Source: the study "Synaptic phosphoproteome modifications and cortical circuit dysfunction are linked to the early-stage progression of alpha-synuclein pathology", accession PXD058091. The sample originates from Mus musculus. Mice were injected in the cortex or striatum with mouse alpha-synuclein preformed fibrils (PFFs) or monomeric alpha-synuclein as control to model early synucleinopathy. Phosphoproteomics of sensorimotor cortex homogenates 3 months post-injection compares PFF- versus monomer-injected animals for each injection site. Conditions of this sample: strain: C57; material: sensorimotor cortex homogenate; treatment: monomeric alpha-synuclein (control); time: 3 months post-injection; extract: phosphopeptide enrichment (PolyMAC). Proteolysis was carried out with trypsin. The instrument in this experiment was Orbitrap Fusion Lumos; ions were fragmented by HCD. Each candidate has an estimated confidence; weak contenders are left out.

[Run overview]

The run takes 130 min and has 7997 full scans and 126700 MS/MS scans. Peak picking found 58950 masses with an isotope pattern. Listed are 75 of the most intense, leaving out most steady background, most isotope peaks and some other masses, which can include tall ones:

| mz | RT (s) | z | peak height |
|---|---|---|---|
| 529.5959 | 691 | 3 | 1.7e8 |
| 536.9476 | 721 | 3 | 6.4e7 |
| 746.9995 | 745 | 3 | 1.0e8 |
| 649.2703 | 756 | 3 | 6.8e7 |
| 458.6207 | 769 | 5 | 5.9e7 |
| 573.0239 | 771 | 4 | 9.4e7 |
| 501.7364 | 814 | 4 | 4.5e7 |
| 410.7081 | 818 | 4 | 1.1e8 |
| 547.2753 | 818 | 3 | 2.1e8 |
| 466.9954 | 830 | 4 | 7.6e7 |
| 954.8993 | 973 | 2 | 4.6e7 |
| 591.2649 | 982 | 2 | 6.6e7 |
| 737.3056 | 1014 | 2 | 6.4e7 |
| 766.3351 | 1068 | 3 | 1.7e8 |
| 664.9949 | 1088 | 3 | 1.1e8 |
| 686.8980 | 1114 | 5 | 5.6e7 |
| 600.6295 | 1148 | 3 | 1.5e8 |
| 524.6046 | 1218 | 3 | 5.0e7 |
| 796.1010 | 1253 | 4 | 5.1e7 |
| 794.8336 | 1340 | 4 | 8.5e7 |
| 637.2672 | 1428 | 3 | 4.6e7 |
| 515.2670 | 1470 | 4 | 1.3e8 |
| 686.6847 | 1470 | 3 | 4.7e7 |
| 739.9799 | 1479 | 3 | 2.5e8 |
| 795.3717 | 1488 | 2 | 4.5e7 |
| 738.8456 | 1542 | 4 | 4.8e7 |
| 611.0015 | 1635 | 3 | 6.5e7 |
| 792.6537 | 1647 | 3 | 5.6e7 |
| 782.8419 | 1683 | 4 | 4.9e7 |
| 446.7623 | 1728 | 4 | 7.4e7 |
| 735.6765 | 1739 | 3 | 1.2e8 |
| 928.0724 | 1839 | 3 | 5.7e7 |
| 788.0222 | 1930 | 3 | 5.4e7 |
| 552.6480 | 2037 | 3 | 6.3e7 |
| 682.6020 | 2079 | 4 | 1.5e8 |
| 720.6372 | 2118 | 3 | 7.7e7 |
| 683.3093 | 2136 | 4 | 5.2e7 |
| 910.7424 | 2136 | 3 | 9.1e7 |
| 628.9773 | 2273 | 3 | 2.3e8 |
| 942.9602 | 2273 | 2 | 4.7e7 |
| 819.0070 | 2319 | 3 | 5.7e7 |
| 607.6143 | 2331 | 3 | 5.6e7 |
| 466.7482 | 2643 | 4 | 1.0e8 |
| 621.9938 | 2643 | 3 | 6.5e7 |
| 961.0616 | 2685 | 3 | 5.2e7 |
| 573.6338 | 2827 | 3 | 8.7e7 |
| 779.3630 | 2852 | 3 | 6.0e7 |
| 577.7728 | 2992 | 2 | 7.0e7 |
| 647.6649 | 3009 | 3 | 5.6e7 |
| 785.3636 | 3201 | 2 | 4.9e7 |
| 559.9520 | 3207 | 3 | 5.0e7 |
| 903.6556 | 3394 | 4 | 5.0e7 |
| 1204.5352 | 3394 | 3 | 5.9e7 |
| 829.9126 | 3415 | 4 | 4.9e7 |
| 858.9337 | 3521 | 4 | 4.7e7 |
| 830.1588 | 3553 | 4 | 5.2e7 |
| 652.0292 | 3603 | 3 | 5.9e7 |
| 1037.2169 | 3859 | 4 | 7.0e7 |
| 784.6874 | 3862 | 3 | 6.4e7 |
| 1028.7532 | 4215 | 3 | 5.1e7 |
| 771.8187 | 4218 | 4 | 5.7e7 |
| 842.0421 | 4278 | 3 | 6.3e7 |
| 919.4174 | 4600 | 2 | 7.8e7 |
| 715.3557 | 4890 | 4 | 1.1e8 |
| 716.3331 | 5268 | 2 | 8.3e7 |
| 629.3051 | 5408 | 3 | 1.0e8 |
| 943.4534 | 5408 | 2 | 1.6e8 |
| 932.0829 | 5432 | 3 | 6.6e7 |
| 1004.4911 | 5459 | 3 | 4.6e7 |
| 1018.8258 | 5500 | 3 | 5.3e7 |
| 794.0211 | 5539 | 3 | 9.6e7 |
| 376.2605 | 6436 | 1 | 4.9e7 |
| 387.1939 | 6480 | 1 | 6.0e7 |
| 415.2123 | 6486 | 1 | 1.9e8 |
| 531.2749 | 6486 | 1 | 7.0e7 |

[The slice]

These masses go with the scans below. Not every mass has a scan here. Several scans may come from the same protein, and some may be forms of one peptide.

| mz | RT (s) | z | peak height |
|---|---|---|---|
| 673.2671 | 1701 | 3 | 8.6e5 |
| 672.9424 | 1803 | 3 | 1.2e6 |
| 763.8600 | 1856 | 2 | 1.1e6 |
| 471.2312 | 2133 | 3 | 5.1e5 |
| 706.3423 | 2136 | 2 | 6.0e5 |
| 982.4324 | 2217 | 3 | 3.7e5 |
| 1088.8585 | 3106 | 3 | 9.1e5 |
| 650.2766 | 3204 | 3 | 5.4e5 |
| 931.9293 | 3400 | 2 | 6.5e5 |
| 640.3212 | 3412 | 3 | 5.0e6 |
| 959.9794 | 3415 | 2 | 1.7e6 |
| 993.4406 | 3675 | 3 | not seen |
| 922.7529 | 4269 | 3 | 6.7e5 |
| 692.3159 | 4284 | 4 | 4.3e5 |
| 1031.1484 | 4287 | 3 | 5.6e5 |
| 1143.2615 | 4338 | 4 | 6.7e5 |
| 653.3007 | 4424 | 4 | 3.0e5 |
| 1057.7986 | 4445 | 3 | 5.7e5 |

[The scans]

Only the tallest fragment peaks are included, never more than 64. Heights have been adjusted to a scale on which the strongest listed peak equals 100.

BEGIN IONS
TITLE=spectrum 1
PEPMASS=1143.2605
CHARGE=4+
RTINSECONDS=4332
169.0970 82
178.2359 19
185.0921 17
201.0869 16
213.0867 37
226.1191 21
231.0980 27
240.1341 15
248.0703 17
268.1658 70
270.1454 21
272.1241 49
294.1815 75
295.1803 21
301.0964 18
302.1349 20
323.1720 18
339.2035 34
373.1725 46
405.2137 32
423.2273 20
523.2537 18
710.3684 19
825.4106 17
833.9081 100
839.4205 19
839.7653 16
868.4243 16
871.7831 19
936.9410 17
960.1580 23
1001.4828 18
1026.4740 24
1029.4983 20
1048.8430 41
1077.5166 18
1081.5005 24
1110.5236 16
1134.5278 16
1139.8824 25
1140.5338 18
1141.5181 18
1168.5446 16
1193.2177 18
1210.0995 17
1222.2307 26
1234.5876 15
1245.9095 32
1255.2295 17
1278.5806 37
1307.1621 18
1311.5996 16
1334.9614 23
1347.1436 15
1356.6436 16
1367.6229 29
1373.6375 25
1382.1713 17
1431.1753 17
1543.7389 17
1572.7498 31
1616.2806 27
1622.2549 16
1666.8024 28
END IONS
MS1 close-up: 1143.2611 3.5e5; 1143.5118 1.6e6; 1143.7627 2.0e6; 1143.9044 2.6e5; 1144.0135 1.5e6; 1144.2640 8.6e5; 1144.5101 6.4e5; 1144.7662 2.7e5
Match: AAETPAVASC(cam)WSGPQVS(ph)PEHKELSHS(ph)PPRENSFESSLEFK [0.45]; alternatively AAETPAVAS(ph)C(cam)WSGPQVSPEHKELSHS(ph)PPRENSFESSLEFK [0.20]; alternatively AAETPAVASC(cam)WS(ph)GPQVSPEHKELSHS(ph)PPRENSFESSLEFK [0.10]; alternatively none of these [0.25]
The fragments leave the site open.
Source protein: Serine/arginine repetitive matrix protein 2 (Srrm2, Q8BTI8), if the peptide is right
Explained peaks (top candidate): 294.18 = y_2, 423.23 = y_3, 710.37 = y_6, 839.42 = y_7, 1666.80 = y_14, 833.91 = y_14^2, 1367.62 = y_35^3, 272.12 = b_3, 373.17 = b_4, 405.21 = y_3-18, 868.42 = y_15-98^2, 936.94 = y_16-98^2, 1141.52 = y_19-18^2, 1347.14 = y_23-98^2, 523.25 = b_6-18, 268.17 = internal-PAV, 270.15 = internal-TPA, 302.13 = internal-AET, 339.20 = internal-PAVA

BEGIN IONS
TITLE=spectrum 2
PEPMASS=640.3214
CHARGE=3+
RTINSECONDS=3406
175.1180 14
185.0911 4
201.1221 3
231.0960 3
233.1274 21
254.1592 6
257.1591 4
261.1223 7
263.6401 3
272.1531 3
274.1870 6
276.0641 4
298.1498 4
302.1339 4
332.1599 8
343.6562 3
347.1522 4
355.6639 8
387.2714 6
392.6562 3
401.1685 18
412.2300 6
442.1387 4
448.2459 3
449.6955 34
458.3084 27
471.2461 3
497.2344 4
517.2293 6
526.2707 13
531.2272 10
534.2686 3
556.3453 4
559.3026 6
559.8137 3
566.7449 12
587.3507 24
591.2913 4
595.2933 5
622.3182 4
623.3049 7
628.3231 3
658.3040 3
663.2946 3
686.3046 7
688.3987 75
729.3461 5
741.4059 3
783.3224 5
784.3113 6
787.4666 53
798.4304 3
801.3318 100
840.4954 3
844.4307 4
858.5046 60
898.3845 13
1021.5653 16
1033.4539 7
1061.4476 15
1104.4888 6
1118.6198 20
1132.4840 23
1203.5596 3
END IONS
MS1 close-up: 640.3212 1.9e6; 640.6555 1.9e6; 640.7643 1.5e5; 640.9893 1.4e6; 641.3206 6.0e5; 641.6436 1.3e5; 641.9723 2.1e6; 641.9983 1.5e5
Match: RPSANC(cam)DPYAVTEAIVR [0.99]
Source protein: Glutamine synthetase (Glul, P15105)
Explained peaks: 175.12 = y_1, 274.19 = y_2, 387.27 = y_3, 458.31 = y_4, 587.35 = y_5, 688.40 = y_6, 787.47 = y_7, 858.50 = y_8, 1021.57 = y_9, 1118.62 = y_10, 559.81 = y_10^2, 254.16 = b_2, 412.23 = b_4, 526.27 = b_5, 263.64 = b_5^2, 686.30 = b_6, 343.66 = b_6^2, 801.33 = b_7, 401.17 = b_7^2, 898.38 = b_8, 449.70 = b_8^2, 1061.45 = b_9, 531.23 = b_9^2, 1132.48 = b_10, 566.74 = b_10^2, 257.16 = y_2-17, 840.50 = y_8-18, 783.32 = b_7-18, 784.31 = b_7-17, 392.66 = b_7-17^2, 658.30 = a_6, 1033.45 = a_9, 1104.49 = a_10, 185.09 = internal-PS, 201.12 = internal-VT, 231.10 = internal-TE, 233.13 = internal-PY-28, 261.12 = internal-PY, 276.06 = internal-C(cam)D, 302.13 = internal-TEA, 332.16 = internal-PYA

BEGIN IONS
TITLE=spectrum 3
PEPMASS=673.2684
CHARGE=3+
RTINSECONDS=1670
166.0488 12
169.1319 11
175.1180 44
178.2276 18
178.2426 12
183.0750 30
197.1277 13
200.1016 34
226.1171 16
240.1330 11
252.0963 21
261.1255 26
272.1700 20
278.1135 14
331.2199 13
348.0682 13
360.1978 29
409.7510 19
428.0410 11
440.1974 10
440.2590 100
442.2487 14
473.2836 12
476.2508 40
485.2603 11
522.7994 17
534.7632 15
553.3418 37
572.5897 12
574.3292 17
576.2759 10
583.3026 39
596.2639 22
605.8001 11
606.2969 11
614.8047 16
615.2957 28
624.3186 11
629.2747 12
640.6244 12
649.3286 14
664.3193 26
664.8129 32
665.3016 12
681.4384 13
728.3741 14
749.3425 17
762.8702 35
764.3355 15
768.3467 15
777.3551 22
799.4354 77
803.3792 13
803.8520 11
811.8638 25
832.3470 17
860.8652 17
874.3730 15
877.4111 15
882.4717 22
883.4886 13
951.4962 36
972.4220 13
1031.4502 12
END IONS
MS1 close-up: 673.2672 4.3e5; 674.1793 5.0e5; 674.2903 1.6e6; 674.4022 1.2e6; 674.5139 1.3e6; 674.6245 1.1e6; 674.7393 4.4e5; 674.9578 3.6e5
Match: AQS(ph)GTDS(ph)S(ph)PEHKIPAPR [0.60]; alternatively AQS(ph)GT(ph)DSS(ph)PEHKIPAPR [0.30]
The fragments leave the site open.
Source protein: Serine/arginine repetitive matrix protein 2 (Srrm2, Q8BTI8)
Explained peaks (top candidate): 175.12 = y_1, 272.17 = y_2, 440.26 = y_4, 553.34 = y_5, 681.44 = y_6, 409.75 = y_7^2, 522.80 = y_9^2, 606.30 = y_10^2, 200.10 = b_2, 777.36 = y_14-98^2, 183.08 = b_2-17

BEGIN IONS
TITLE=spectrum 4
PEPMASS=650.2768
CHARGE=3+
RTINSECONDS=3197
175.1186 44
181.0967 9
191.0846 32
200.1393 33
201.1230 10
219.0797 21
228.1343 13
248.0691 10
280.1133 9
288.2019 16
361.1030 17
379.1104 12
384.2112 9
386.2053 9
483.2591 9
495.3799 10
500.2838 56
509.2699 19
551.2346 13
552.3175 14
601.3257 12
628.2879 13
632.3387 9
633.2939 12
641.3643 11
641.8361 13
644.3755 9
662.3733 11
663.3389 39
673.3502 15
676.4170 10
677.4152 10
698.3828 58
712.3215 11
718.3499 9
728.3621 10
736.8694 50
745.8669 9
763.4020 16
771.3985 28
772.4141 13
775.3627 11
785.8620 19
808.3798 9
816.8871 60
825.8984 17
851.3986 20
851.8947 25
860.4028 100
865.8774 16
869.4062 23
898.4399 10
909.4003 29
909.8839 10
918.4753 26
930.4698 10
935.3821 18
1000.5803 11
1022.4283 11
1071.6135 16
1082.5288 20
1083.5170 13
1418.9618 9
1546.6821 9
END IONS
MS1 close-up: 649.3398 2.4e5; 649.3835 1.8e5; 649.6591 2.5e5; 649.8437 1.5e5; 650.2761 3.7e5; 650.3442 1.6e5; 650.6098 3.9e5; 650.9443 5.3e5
Match: MSC(cam)FSRPSMS(ph)PTPLDR [0.95]
Source protein: Serine/arginine repetitive matrix protein 2 (Srrm2, Q8BTI8)
Explained peaks: 175.12 = y_1, 500.28 = y_4, 601.33 = y_5, 698.38 = y_6, 712.32 = y_12^2, 785.86 = y_13^2, 865.88 = y_14^2, 909.40 = y_15^2, 219.08 = b_2, 379.11 = b_3, 386.21 = y_3-17, 483.26 = y_4-17, 384.21 = y_7-98^2, 898.44 = y_8-98, 1082.53 = y_10-98, 663.34 = y_12-98^2, 736.87 = y_13-98^2, 816.89 = y_14-98^2, 860.40 = y_15-98^2, 361.10 = b_3-18, 935.38 = b_8-18, 191.08 = a_2, 248.07 = internal-SC(cam)

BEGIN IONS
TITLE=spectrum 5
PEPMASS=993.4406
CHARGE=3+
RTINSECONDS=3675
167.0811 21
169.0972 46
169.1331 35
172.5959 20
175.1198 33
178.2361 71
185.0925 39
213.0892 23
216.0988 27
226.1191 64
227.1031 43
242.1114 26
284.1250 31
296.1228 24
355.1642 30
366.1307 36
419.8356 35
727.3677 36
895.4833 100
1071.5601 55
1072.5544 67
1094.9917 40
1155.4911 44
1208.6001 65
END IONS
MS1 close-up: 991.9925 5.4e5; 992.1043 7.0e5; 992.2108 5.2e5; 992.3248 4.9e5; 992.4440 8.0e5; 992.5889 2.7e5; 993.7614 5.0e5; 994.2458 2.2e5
Match: no confident match

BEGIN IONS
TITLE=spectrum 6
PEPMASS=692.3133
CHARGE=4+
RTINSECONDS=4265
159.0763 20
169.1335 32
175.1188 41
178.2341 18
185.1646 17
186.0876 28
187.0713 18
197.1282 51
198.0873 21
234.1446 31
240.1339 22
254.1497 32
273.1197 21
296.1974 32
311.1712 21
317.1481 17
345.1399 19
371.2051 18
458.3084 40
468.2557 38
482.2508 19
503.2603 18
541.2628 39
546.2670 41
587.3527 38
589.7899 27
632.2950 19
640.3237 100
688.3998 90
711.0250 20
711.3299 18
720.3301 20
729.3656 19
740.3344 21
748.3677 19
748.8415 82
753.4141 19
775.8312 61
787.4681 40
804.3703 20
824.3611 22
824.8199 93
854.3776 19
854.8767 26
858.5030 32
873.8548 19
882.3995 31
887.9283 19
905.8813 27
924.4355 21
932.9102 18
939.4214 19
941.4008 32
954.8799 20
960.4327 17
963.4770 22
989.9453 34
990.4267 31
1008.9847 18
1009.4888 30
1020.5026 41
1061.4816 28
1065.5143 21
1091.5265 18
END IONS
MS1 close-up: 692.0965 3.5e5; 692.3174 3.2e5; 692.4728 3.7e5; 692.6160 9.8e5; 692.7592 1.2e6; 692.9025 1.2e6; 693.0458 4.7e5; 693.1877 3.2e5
Compared with scan 2, the neutral mass is about 847.28 Da heavier. Recurring here: scan 2's y_1, y_4, y_5, y_6, y_7 and y_8. Moved by the same mass, divided by the ion's charge: that scan's b_7^2 to 824.82 (b_13^2 here), b_9^2 to 954.88 (b_15^2 here).
Match: GYFEDRRPS(ph)ANC(cam)DPYAVTEAIVR [0.90]
Source protein: Glutamine synthetase (Glul, P15105)
Explained peaks: 175.12 = y_1, 458.31 = y_4, 587.35 = y_5, 688.40 = y_6, 787.47 = y_7, 858.50 = y_8, 924.44 = b_7, 824.82 = b_13^2, 954.88 = b_15^2, 775.83 = b_13-98^2, 824.36 = b_14-98^2, 905.88 = b_15-98^2, 941.40 = b_16-98^2

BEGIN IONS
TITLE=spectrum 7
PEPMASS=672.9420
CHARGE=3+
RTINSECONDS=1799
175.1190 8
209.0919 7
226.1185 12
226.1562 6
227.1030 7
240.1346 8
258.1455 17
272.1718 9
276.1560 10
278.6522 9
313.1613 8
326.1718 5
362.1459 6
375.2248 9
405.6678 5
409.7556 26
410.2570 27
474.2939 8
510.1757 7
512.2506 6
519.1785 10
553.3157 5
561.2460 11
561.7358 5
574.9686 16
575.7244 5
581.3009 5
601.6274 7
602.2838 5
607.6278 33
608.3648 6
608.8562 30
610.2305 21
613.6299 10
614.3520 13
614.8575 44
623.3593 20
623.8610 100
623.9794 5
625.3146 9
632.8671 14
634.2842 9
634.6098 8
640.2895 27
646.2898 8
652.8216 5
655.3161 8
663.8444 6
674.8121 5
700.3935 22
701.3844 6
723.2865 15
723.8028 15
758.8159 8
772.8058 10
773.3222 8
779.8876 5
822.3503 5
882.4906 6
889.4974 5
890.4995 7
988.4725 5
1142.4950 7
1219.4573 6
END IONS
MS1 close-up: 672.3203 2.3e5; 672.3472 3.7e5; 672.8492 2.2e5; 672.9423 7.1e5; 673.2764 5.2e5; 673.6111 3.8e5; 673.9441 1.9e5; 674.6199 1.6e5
Match: SS(ph)RRSSS(ph)ELS(ph)PEVVEK [0.20]; alternatively SSRRS(ph)SS(ph)ELS(ph)PEVVEK [0.15]; alternatively S(ph)SRRSSS(ph)ELS(ph)PEVVEK [0.15]; alternatively SSRRS(ph)S(ph)SELS(ph)PEVVEK [0.10]; alternatively none of these [0.40]
The fragments leave the site open.
Source protein: Serine/arginine repetitive matrix protein 2 (Srrm2, Q8BTI8), if the peptide is right
Explained peaks (top candidate): 276.16 = y_2, 375.22 = y_3, 474.29 = y_4, 700.39 = y_6, 519.18 = b_8^2, 575.72 = b_9^2, 258.15 = y_2-18, 882.49 = y_8-98, 313.16 = b_3-98, 278.65 = b_5-98^2, 405.67 = b_7-98^2, 510.18 = b_8-18^2, 1219.46 = b_10-98, 610.23 = b_10-98^2, 772.81 = b_13-98^2, 822.35 = b_14-98^2, 640.29 = precursor-98^3, 326.17 = internal-PEV

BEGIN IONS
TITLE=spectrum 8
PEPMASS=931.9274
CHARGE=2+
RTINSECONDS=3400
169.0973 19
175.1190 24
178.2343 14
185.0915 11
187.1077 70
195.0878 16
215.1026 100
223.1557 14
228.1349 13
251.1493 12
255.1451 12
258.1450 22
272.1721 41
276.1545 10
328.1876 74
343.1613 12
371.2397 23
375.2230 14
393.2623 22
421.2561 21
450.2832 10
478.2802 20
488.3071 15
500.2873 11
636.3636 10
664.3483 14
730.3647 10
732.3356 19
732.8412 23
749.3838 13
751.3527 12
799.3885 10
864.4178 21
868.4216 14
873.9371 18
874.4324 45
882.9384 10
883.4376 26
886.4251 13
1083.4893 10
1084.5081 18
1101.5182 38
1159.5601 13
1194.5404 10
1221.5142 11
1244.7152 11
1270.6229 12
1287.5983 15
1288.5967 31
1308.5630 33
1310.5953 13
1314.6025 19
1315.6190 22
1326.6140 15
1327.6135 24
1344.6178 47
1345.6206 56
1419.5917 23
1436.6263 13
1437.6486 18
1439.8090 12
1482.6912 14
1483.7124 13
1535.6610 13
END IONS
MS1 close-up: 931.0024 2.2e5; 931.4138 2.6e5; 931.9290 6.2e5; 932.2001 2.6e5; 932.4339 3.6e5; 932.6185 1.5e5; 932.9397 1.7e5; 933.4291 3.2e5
Match: GLLHGWSQSS(ph)TEEVPR [0.70]; alternatively GLLHGWSQS(ph)STEEVPR [0.25]
The fragments leave the site open.
Source protein: Sorbin and SH3 domain-containing protein 2 (Sorbs2, Q3UTJ2)
Explained peaks (top candidate): 175.12 = y_1, 272.17 = y_2, 371.24 = y_3, 500.29 = y_4, 730.36 = y_6, 421.26 = b_4, 478.28 = b_5, 664.35 = b_6, 255.15 = y_2-17, 799.39 = y_7-98, 886.43 = y_8-98, 1101.52 = y_10-98, 1287.60 = y_11-98, 1344.62 = y_12-98, 393.26 = a_4, 450.28 = a_5, 636.36 = a_6, 882.94 = precursor-98^2, 1345.62 = y_12-98 13C

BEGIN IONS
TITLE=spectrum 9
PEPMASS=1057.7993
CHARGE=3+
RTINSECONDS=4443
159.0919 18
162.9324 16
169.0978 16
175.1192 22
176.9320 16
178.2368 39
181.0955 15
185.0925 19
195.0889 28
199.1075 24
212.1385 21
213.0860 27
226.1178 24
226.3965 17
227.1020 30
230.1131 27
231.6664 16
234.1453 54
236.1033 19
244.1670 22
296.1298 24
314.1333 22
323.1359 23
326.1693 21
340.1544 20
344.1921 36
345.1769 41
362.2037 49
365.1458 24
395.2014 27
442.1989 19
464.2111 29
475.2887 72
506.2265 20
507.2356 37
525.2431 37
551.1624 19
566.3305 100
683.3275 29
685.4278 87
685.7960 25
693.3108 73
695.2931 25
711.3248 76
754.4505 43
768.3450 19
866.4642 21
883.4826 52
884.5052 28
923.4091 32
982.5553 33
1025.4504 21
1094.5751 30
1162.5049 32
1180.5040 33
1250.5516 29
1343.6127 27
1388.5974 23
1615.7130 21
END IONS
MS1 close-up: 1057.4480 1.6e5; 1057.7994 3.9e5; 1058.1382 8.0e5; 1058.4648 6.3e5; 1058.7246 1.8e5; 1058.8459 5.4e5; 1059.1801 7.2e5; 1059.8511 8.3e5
Match: GHTQTWPDTSS(ph)PEVMQTQVES(ph)PLLQSK [0.50]; alternatively GHTQTWPDTSSPEVMQT(ph)QVES(ph)PLLQSK [0.25]; alternatively GHTQTWPDTS(ph)SPEVMQTQVES(ph)PLLQSK [0.15]; alternatively GHTQTWPDT(ph)SSPEVMQTQVES(ph)PLLQSK [0.10]
The fragments leave the site open.
Source protein: Serine/arginine repetitive matrix protein 2 (Srrm2, Q8BTI8)
Explained peaks (top candidate): 234.15 = y_2, 362.20 = y_3, 475.29 = y_4, 685.43 = y_6, 195.09 = b_2, 525.24 = b_5, 711.32 = b_6, 923.41 = b_8, 344.19 = y_3-18, 345.18 = y_3-17, 754.45 = y_7-98, 883.48 = y_8-98, 982.56 = y_9-98, 507.24 = b_5-18, 693.31 = b_6-18, 1180.50 = b_11-98, 683.33 = a_6, 185.09 = internal-PD-28, 199.11 = internal-PE-28, 213.09 = internal-PD, 227.10 = internal-PE, 230.11 = internal-TQ, 314.13 = internal-PDT, 326.17 = internal-PEV, 159.09 = immonium W

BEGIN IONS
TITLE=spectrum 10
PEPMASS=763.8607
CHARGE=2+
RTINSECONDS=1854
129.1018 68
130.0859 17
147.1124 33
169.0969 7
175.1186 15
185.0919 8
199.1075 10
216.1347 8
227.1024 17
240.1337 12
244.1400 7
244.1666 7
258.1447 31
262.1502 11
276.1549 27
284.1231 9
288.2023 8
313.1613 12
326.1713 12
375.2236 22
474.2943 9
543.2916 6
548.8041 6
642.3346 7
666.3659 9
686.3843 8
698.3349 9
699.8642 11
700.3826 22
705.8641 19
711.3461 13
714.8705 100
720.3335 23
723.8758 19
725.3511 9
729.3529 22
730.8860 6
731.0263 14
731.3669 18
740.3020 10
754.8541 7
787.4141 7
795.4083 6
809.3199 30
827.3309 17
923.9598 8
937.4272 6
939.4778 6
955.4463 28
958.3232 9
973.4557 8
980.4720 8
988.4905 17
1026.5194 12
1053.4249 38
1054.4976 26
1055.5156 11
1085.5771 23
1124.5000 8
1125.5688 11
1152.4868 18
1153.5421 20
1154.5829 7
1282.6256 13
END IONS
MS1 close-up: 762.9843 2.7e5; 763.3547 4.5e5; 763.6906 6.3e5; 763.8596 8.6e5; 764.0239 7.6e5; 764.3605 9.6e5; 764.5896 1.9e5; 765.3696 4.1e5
Match: RSS(ph)SELSPEVVEK [0.65]; alternatively RSSS(ph)ELSPEVVEK [0.25]; alternatively RS(ph)SSELSPEVVEK [0.05]
The fragments leave the site open.
Source protein: Serine/arginine repetitive matrix protein 2 (Srrm2, Q8BTI8)
Explained peaks (top candidate): 147.11 = y_1, 276.15 = y_2, 375.22 = y_3, 474.29 = y_4, 700.38 = y_6, 787.41 = y_7, 244.14 = b_2, 740.30 = b_6, 827.33 = b_7, 1053.42 = b_9, 1152.49 = b_10, 129.10 = y_1-18, 130.09 = y_1-17, 258.14 = y_2-18, 313.16 = b_3-98, 729.35 = b_7-98, 809.32 = b_7-18, 955.45 = b_9-98, 1054.50 = b_10-98, 1282.63 = b_12-98, 1124.50 = a_10, 714.87 = precursor-98^2, 754.85 = precursor-18^2, 185.09 = internal-SP, 199.11 = internal-PE-28, 227.10 = internal-PE, 326.17 = internal-PEV

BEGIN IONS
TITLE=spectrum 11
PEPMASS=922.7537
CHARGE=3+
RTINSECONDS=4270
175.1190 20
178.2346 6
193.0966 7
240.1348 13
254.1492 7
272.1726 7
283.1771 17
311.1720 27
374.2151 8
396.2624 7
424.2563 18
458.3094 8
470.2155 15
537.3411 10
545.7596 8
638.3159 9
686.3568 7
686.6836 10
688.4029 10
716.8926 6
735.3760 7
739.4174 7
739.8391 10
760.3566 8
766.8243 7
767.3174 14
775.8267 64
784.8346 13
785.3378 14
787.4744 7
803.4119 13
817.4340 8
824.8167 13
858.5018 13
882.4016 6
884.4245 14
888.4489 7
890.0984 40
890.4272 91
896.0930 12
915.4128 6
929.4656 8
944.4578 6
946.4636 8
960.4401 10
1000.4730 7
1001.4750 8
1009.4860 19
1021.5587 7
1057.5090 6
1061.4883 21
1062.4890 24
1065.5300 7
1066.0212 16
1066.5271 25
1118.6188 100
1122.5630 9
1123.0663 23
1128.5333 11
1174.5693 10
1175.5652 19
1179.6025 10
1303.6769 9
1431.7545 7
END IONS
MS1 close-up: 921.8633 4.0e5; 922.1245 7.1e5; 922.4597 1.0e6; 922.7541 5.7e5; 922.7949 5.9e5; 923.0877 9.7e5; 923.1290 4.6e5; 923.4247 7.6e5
The same neutral mass as scan 6, at another charge and at about the same time. Shared peaks include that scan's b_13^2, y_1, y_4, y_6, y_7 and y_8.
Match: GYFEDRRPS(ph)ANC(cam)DPYAVTEAIVR [0.90]
Source protein: Glutamine synthetase (Glul, P15105)
Explained peaks: 175.12 = y_1, 458.31 = y_4, 688.40 = y_6, 787.47 = y_7, 858.50 = y_8, 1021.56 = y_9, 1118.62 = y_10, 824.82 = b_13^2, 545.76 = b_9-98^2, 775.83 = b_13-98^2, 193.10 = a_2, 890.10 = precursor-98^3, 890.43 = precursor-98^3 13C

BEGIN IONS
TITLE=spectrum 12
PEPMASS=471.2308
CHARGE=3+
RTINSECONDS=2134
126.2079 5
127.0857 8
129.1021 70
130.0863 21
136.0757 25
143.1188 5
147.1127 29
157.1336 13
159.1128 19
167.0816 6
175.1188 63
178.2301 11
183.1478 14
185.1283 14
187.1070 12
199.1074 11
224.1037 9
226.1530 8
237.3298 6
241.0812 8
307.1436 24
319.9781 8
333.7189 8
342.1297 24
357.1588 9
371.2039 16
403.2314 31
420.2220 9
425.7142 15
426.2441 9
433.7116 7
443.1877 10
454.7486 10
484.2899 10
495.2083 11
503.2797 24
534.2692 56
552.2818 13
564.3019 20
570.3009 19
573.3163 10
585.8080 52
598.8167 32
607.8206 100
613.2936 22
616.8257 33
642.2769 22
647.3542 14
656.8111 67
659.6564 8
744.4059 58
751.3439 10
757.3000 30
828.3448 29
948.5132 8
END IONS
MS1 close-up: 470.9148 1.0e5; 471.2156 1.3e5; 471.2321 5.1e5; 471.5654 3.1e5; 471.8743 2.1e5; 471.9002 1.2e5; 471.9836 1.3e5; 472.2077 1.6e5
Match: VSGRTS(ph)PLMLDR [0.90]; alternatively VSGRT(ph)SPLMLDR [0.10]
The fragments leave the site open.
Source protein: Serine/arginine repetitive matrix protein 2 (Srrm2, Q8BTI8)
Explained peaks (top candidate): 175.12 = y_1, 403.23 = y_3, 534.27 = y_4, 647.35 = y_5, 744.41 = y_6, 613.29 = y_10^2, 656.81 = y_11^2, 187.11 = b_2, 564.30 = y_10-98^2, 607.82 = y_11-98^2, 570.30 = b_6-98, 159.11 = a_2

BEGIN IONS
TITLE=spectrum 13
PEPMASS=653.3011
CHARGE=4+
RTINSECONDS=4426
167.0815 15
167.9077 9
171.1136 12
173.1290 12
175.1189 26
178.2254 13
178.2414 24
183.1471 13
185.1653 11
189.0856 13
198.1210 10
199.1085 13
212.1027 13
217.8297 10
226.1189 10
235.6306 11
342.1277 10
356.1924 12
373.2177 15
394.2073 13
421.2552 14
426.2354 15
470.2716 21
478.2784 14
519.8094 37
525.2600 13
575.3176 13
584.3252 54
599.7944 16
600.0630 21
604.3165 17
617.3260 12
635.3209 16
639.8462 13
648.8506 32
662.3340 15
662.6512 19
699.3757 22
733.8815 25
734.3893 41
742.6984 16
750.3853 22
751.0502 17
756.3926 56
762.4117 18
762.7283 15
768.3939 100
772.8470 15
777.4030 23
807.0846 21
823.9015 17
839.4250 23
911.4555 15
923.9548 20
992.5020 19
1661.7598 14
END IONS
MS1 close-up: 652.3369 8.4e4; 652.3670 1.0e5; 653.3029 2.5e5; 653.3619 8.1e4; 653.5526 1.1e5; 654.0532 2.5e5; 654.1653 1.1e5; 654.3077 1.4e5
Match: GLLHGWS(ph)QSS(ph)TEEVPRDVVPTR [0.75]; alternatively GLLHGWS(ph)QS(ph)STEEVPRDVVPTR [0.10]; alternatively GLLHGWSQS(ph)S(ph)TEEVPRDVVPTR [0.05]
The fragments leave the site open.
Source protein: Sorbin and SH3 domain-containing protein 2 (Sorbs2, Q3UTJ2)
Explained peaks (top candidate): 175.12 = y_1, 373.22 = y_3, 470.27 = y_8^2, 519.81 = y_9^2, 584.33 = y_10^2, 648.85 = y_11^2, 699.38 = y_12^2, 171.11 = b_2, 421.26 = b_4, 478.28 = b_5, 356.19 = y_3-17, 575.32 = y_10-18^2, 639.85 = y_11-18^2, 733.88 = y_13-98^2, 777.40 = y_14-98^2, 734.39 = y_13-98^2 13C

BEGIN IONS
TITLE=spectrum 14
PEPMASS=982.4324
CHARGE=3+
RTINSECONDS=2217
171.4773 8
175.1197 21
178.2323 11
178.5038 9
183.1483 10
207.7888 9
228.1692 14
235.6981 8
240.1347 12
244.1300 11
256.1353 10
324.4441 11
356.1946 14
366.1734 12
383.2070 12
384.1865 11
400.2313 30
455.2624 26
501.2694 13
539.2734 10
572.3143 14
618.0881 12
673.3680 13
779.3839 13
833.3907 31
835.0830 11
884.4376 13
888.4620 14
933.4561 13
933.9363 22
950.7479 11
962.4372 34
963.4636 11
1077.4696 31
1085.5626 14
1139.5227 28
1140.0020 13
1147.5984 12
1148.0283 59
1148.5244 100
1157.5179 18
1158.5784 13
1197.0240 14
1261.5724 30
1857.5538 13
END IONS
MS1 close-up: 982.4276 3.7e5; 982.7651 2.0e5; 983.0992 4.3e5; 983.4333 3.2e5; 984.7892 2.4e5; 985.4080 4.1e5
Match: VKSGT(ph)PPRPGS(ph)VTNMQADEC(cam)TATPQR [0.35]; alternatively VKSGT(ph)PPRPGSVT(ph)NMQADEC(cam)TATPQR [0.30]; alternatively VKS(ph)GTPPRPGS(ph)VTNMQADEC(cam)TATPQR [0.10]; alternatively VKS(ph)GTPPRPGSVT(ph)NMQADEC(cam)TATPQR [0.10]
The fragments leave the site open.
Source protein: Serine/arginine repetitive matrix protein 2 (Srrm2, Q8BTI8)
Explained peaks (top candidate): 175.12 = y_1, 400.23 = y_3, 501.27 = y_4, 572.31 = y_5, 673.37 = y_6, 833.39 = y_7, 962.44 = y_8, 1077.47 = y_9, 1197.02 = y_21^2, 228.17 = b_2, 383.21 = y_3-17, 1140.00 = y_20-17^2, 1148.03 = y_21-98^2, 455.26 = b_5-98, 1148.52 = y_21-98^2 13C

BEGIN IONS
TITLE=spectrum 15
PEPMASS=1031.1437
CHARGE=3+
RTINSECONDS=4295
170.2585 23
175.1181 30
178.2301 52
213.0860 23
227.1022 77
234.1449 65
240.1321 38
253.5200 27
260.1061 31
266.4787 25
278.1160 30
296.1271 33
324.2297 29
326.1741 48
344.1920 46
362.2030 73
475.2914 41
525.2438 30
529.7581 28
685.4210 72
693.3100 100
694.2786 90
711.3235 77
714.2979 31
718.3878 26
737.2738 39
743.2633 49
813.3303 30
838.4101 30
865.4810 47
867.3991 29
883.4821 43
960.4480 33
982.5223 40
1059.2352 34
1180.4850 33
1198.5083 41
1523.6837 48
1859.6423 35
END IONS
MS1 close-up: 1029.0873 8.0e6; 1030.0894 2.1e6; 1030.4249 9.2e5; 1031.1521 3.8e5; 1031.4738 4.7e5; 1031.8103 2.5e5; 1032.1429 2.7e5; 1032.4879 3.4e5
Match: GHTQTWPDTSSPEVMQTQVES(ph)PLLQSK [0.90]
Source protein: Serine/arginine repetitive matrix protein 2 (Srrm2, Q8BTI8)
Explained peaks: 234.14 = y_2, 362.20 = y_3, 475.29 = y_4, 685.42 = y_6, 525.24 = b_5, 711.32 = b_6, 1198.51 = b_11, 1523.68 = b_14, 344.19 = y_3-18, 883.48 = y_8-98, 693.31 = b_6-18, 1180.49 = b_11-18, 324.23 = internal-PLL, 326.17 = internal-PEV

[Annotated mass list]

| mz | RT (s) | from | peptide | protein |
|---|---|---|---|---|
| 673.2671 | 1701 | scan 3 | AQS(ph)GTDS(ph)S(ph)PEHKIPAPR (site uncertain) | Srrm2 |
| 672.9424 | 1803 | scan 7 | SS(ph)RRSSS(ph)ELS(ph)PEVVEK (only a guess) | Srrm2, if the peptide is right |
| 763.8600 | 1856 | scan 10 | RSS(ph)SELSPEVVEK (site uncertain) | Srrm2 |
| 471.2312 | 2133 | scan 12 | VSGRTS(ph)PLMLDR (site uncertain) | Srrm2 |
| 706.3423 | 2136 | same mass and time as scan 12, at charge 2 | VSGRTS(ph)PLMLDR (site uncertain) | Srrm2 |
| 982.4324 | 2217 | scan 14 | VKSGT(ph)PPRPGS(ph)VTNMQADEC(cam)TATPQR (site uncertain) | Srrm2 |
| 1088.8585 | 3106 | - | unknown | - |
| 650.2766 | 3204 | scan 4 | MSC(cam)FSRPSMS(ph)PTPLDR | Srrm2 |
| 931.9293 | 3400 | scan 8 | GLLHGWSQSS(ph)TEEVPR (site uncertain) | Sorbs2 |
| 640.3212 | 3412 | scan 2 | RPSANC(cam)DPYAVTEAIVR | Glul |
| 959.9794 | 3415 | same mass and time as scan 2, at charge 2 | RPSANC(cam)DPYAVTEAIVR | Glul |
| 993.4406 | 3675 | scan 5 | unknown | - |
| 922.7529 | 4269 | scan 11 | GYFEDRRPS(ph)ANC(cam)DPYAVTEAIVR | Glul |
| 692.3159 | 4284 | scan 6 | GYFEDRRPS(ph)ANC(cam)DPYAVTEAIVR | Glul |
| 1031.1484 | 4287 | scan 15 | GHTQTWPDTSSPEVMQTQVES(ph)PLLQSK | Srrm2 |
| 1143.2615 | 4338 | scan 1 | AAETPAVASC(cam)WSGPQVS(ph)PEHKELSHS(ph)PPRENSFESSLEFK (only a guess) | Srrm2, if the peptide is right |
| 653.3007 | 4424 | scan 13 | GLLHGWS(ph)QSS(ph)TEEVPRDVVPTR (site uncertain) | Sorbs2 |
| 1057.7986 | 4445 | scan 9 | GHTQTWPDTSS(ph)PEVMQTQVES(ph)PLLQSK (site uncertain) | Srrm2 |

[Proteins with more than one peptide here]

- Scans 2, 6 and 11: 2 peptides of Glutamine synthetase (Glul, P15105). These scans cover residues 335-357 of its 373 residues.
- Scans 3, 4, 9, 10, 12, 14 and 15: 6 peptides of Serine/arginine repetitive matrix protein 2 (Srrm2, Q8BTI8). These scans cover residues 819-844, 1028-1054, 1337-1349, 1570-1586, 2066-2081 and 2346-2357 of its 2703 residues. Scans 1 and 7 may belong here too.
- Scans 8 and 13: 2 peptides of Sorbin and SH3 domain-containing protein 2 (Sorbs2, Q3UTJ2). These scans cover residues 568-589 of its 1180 residues.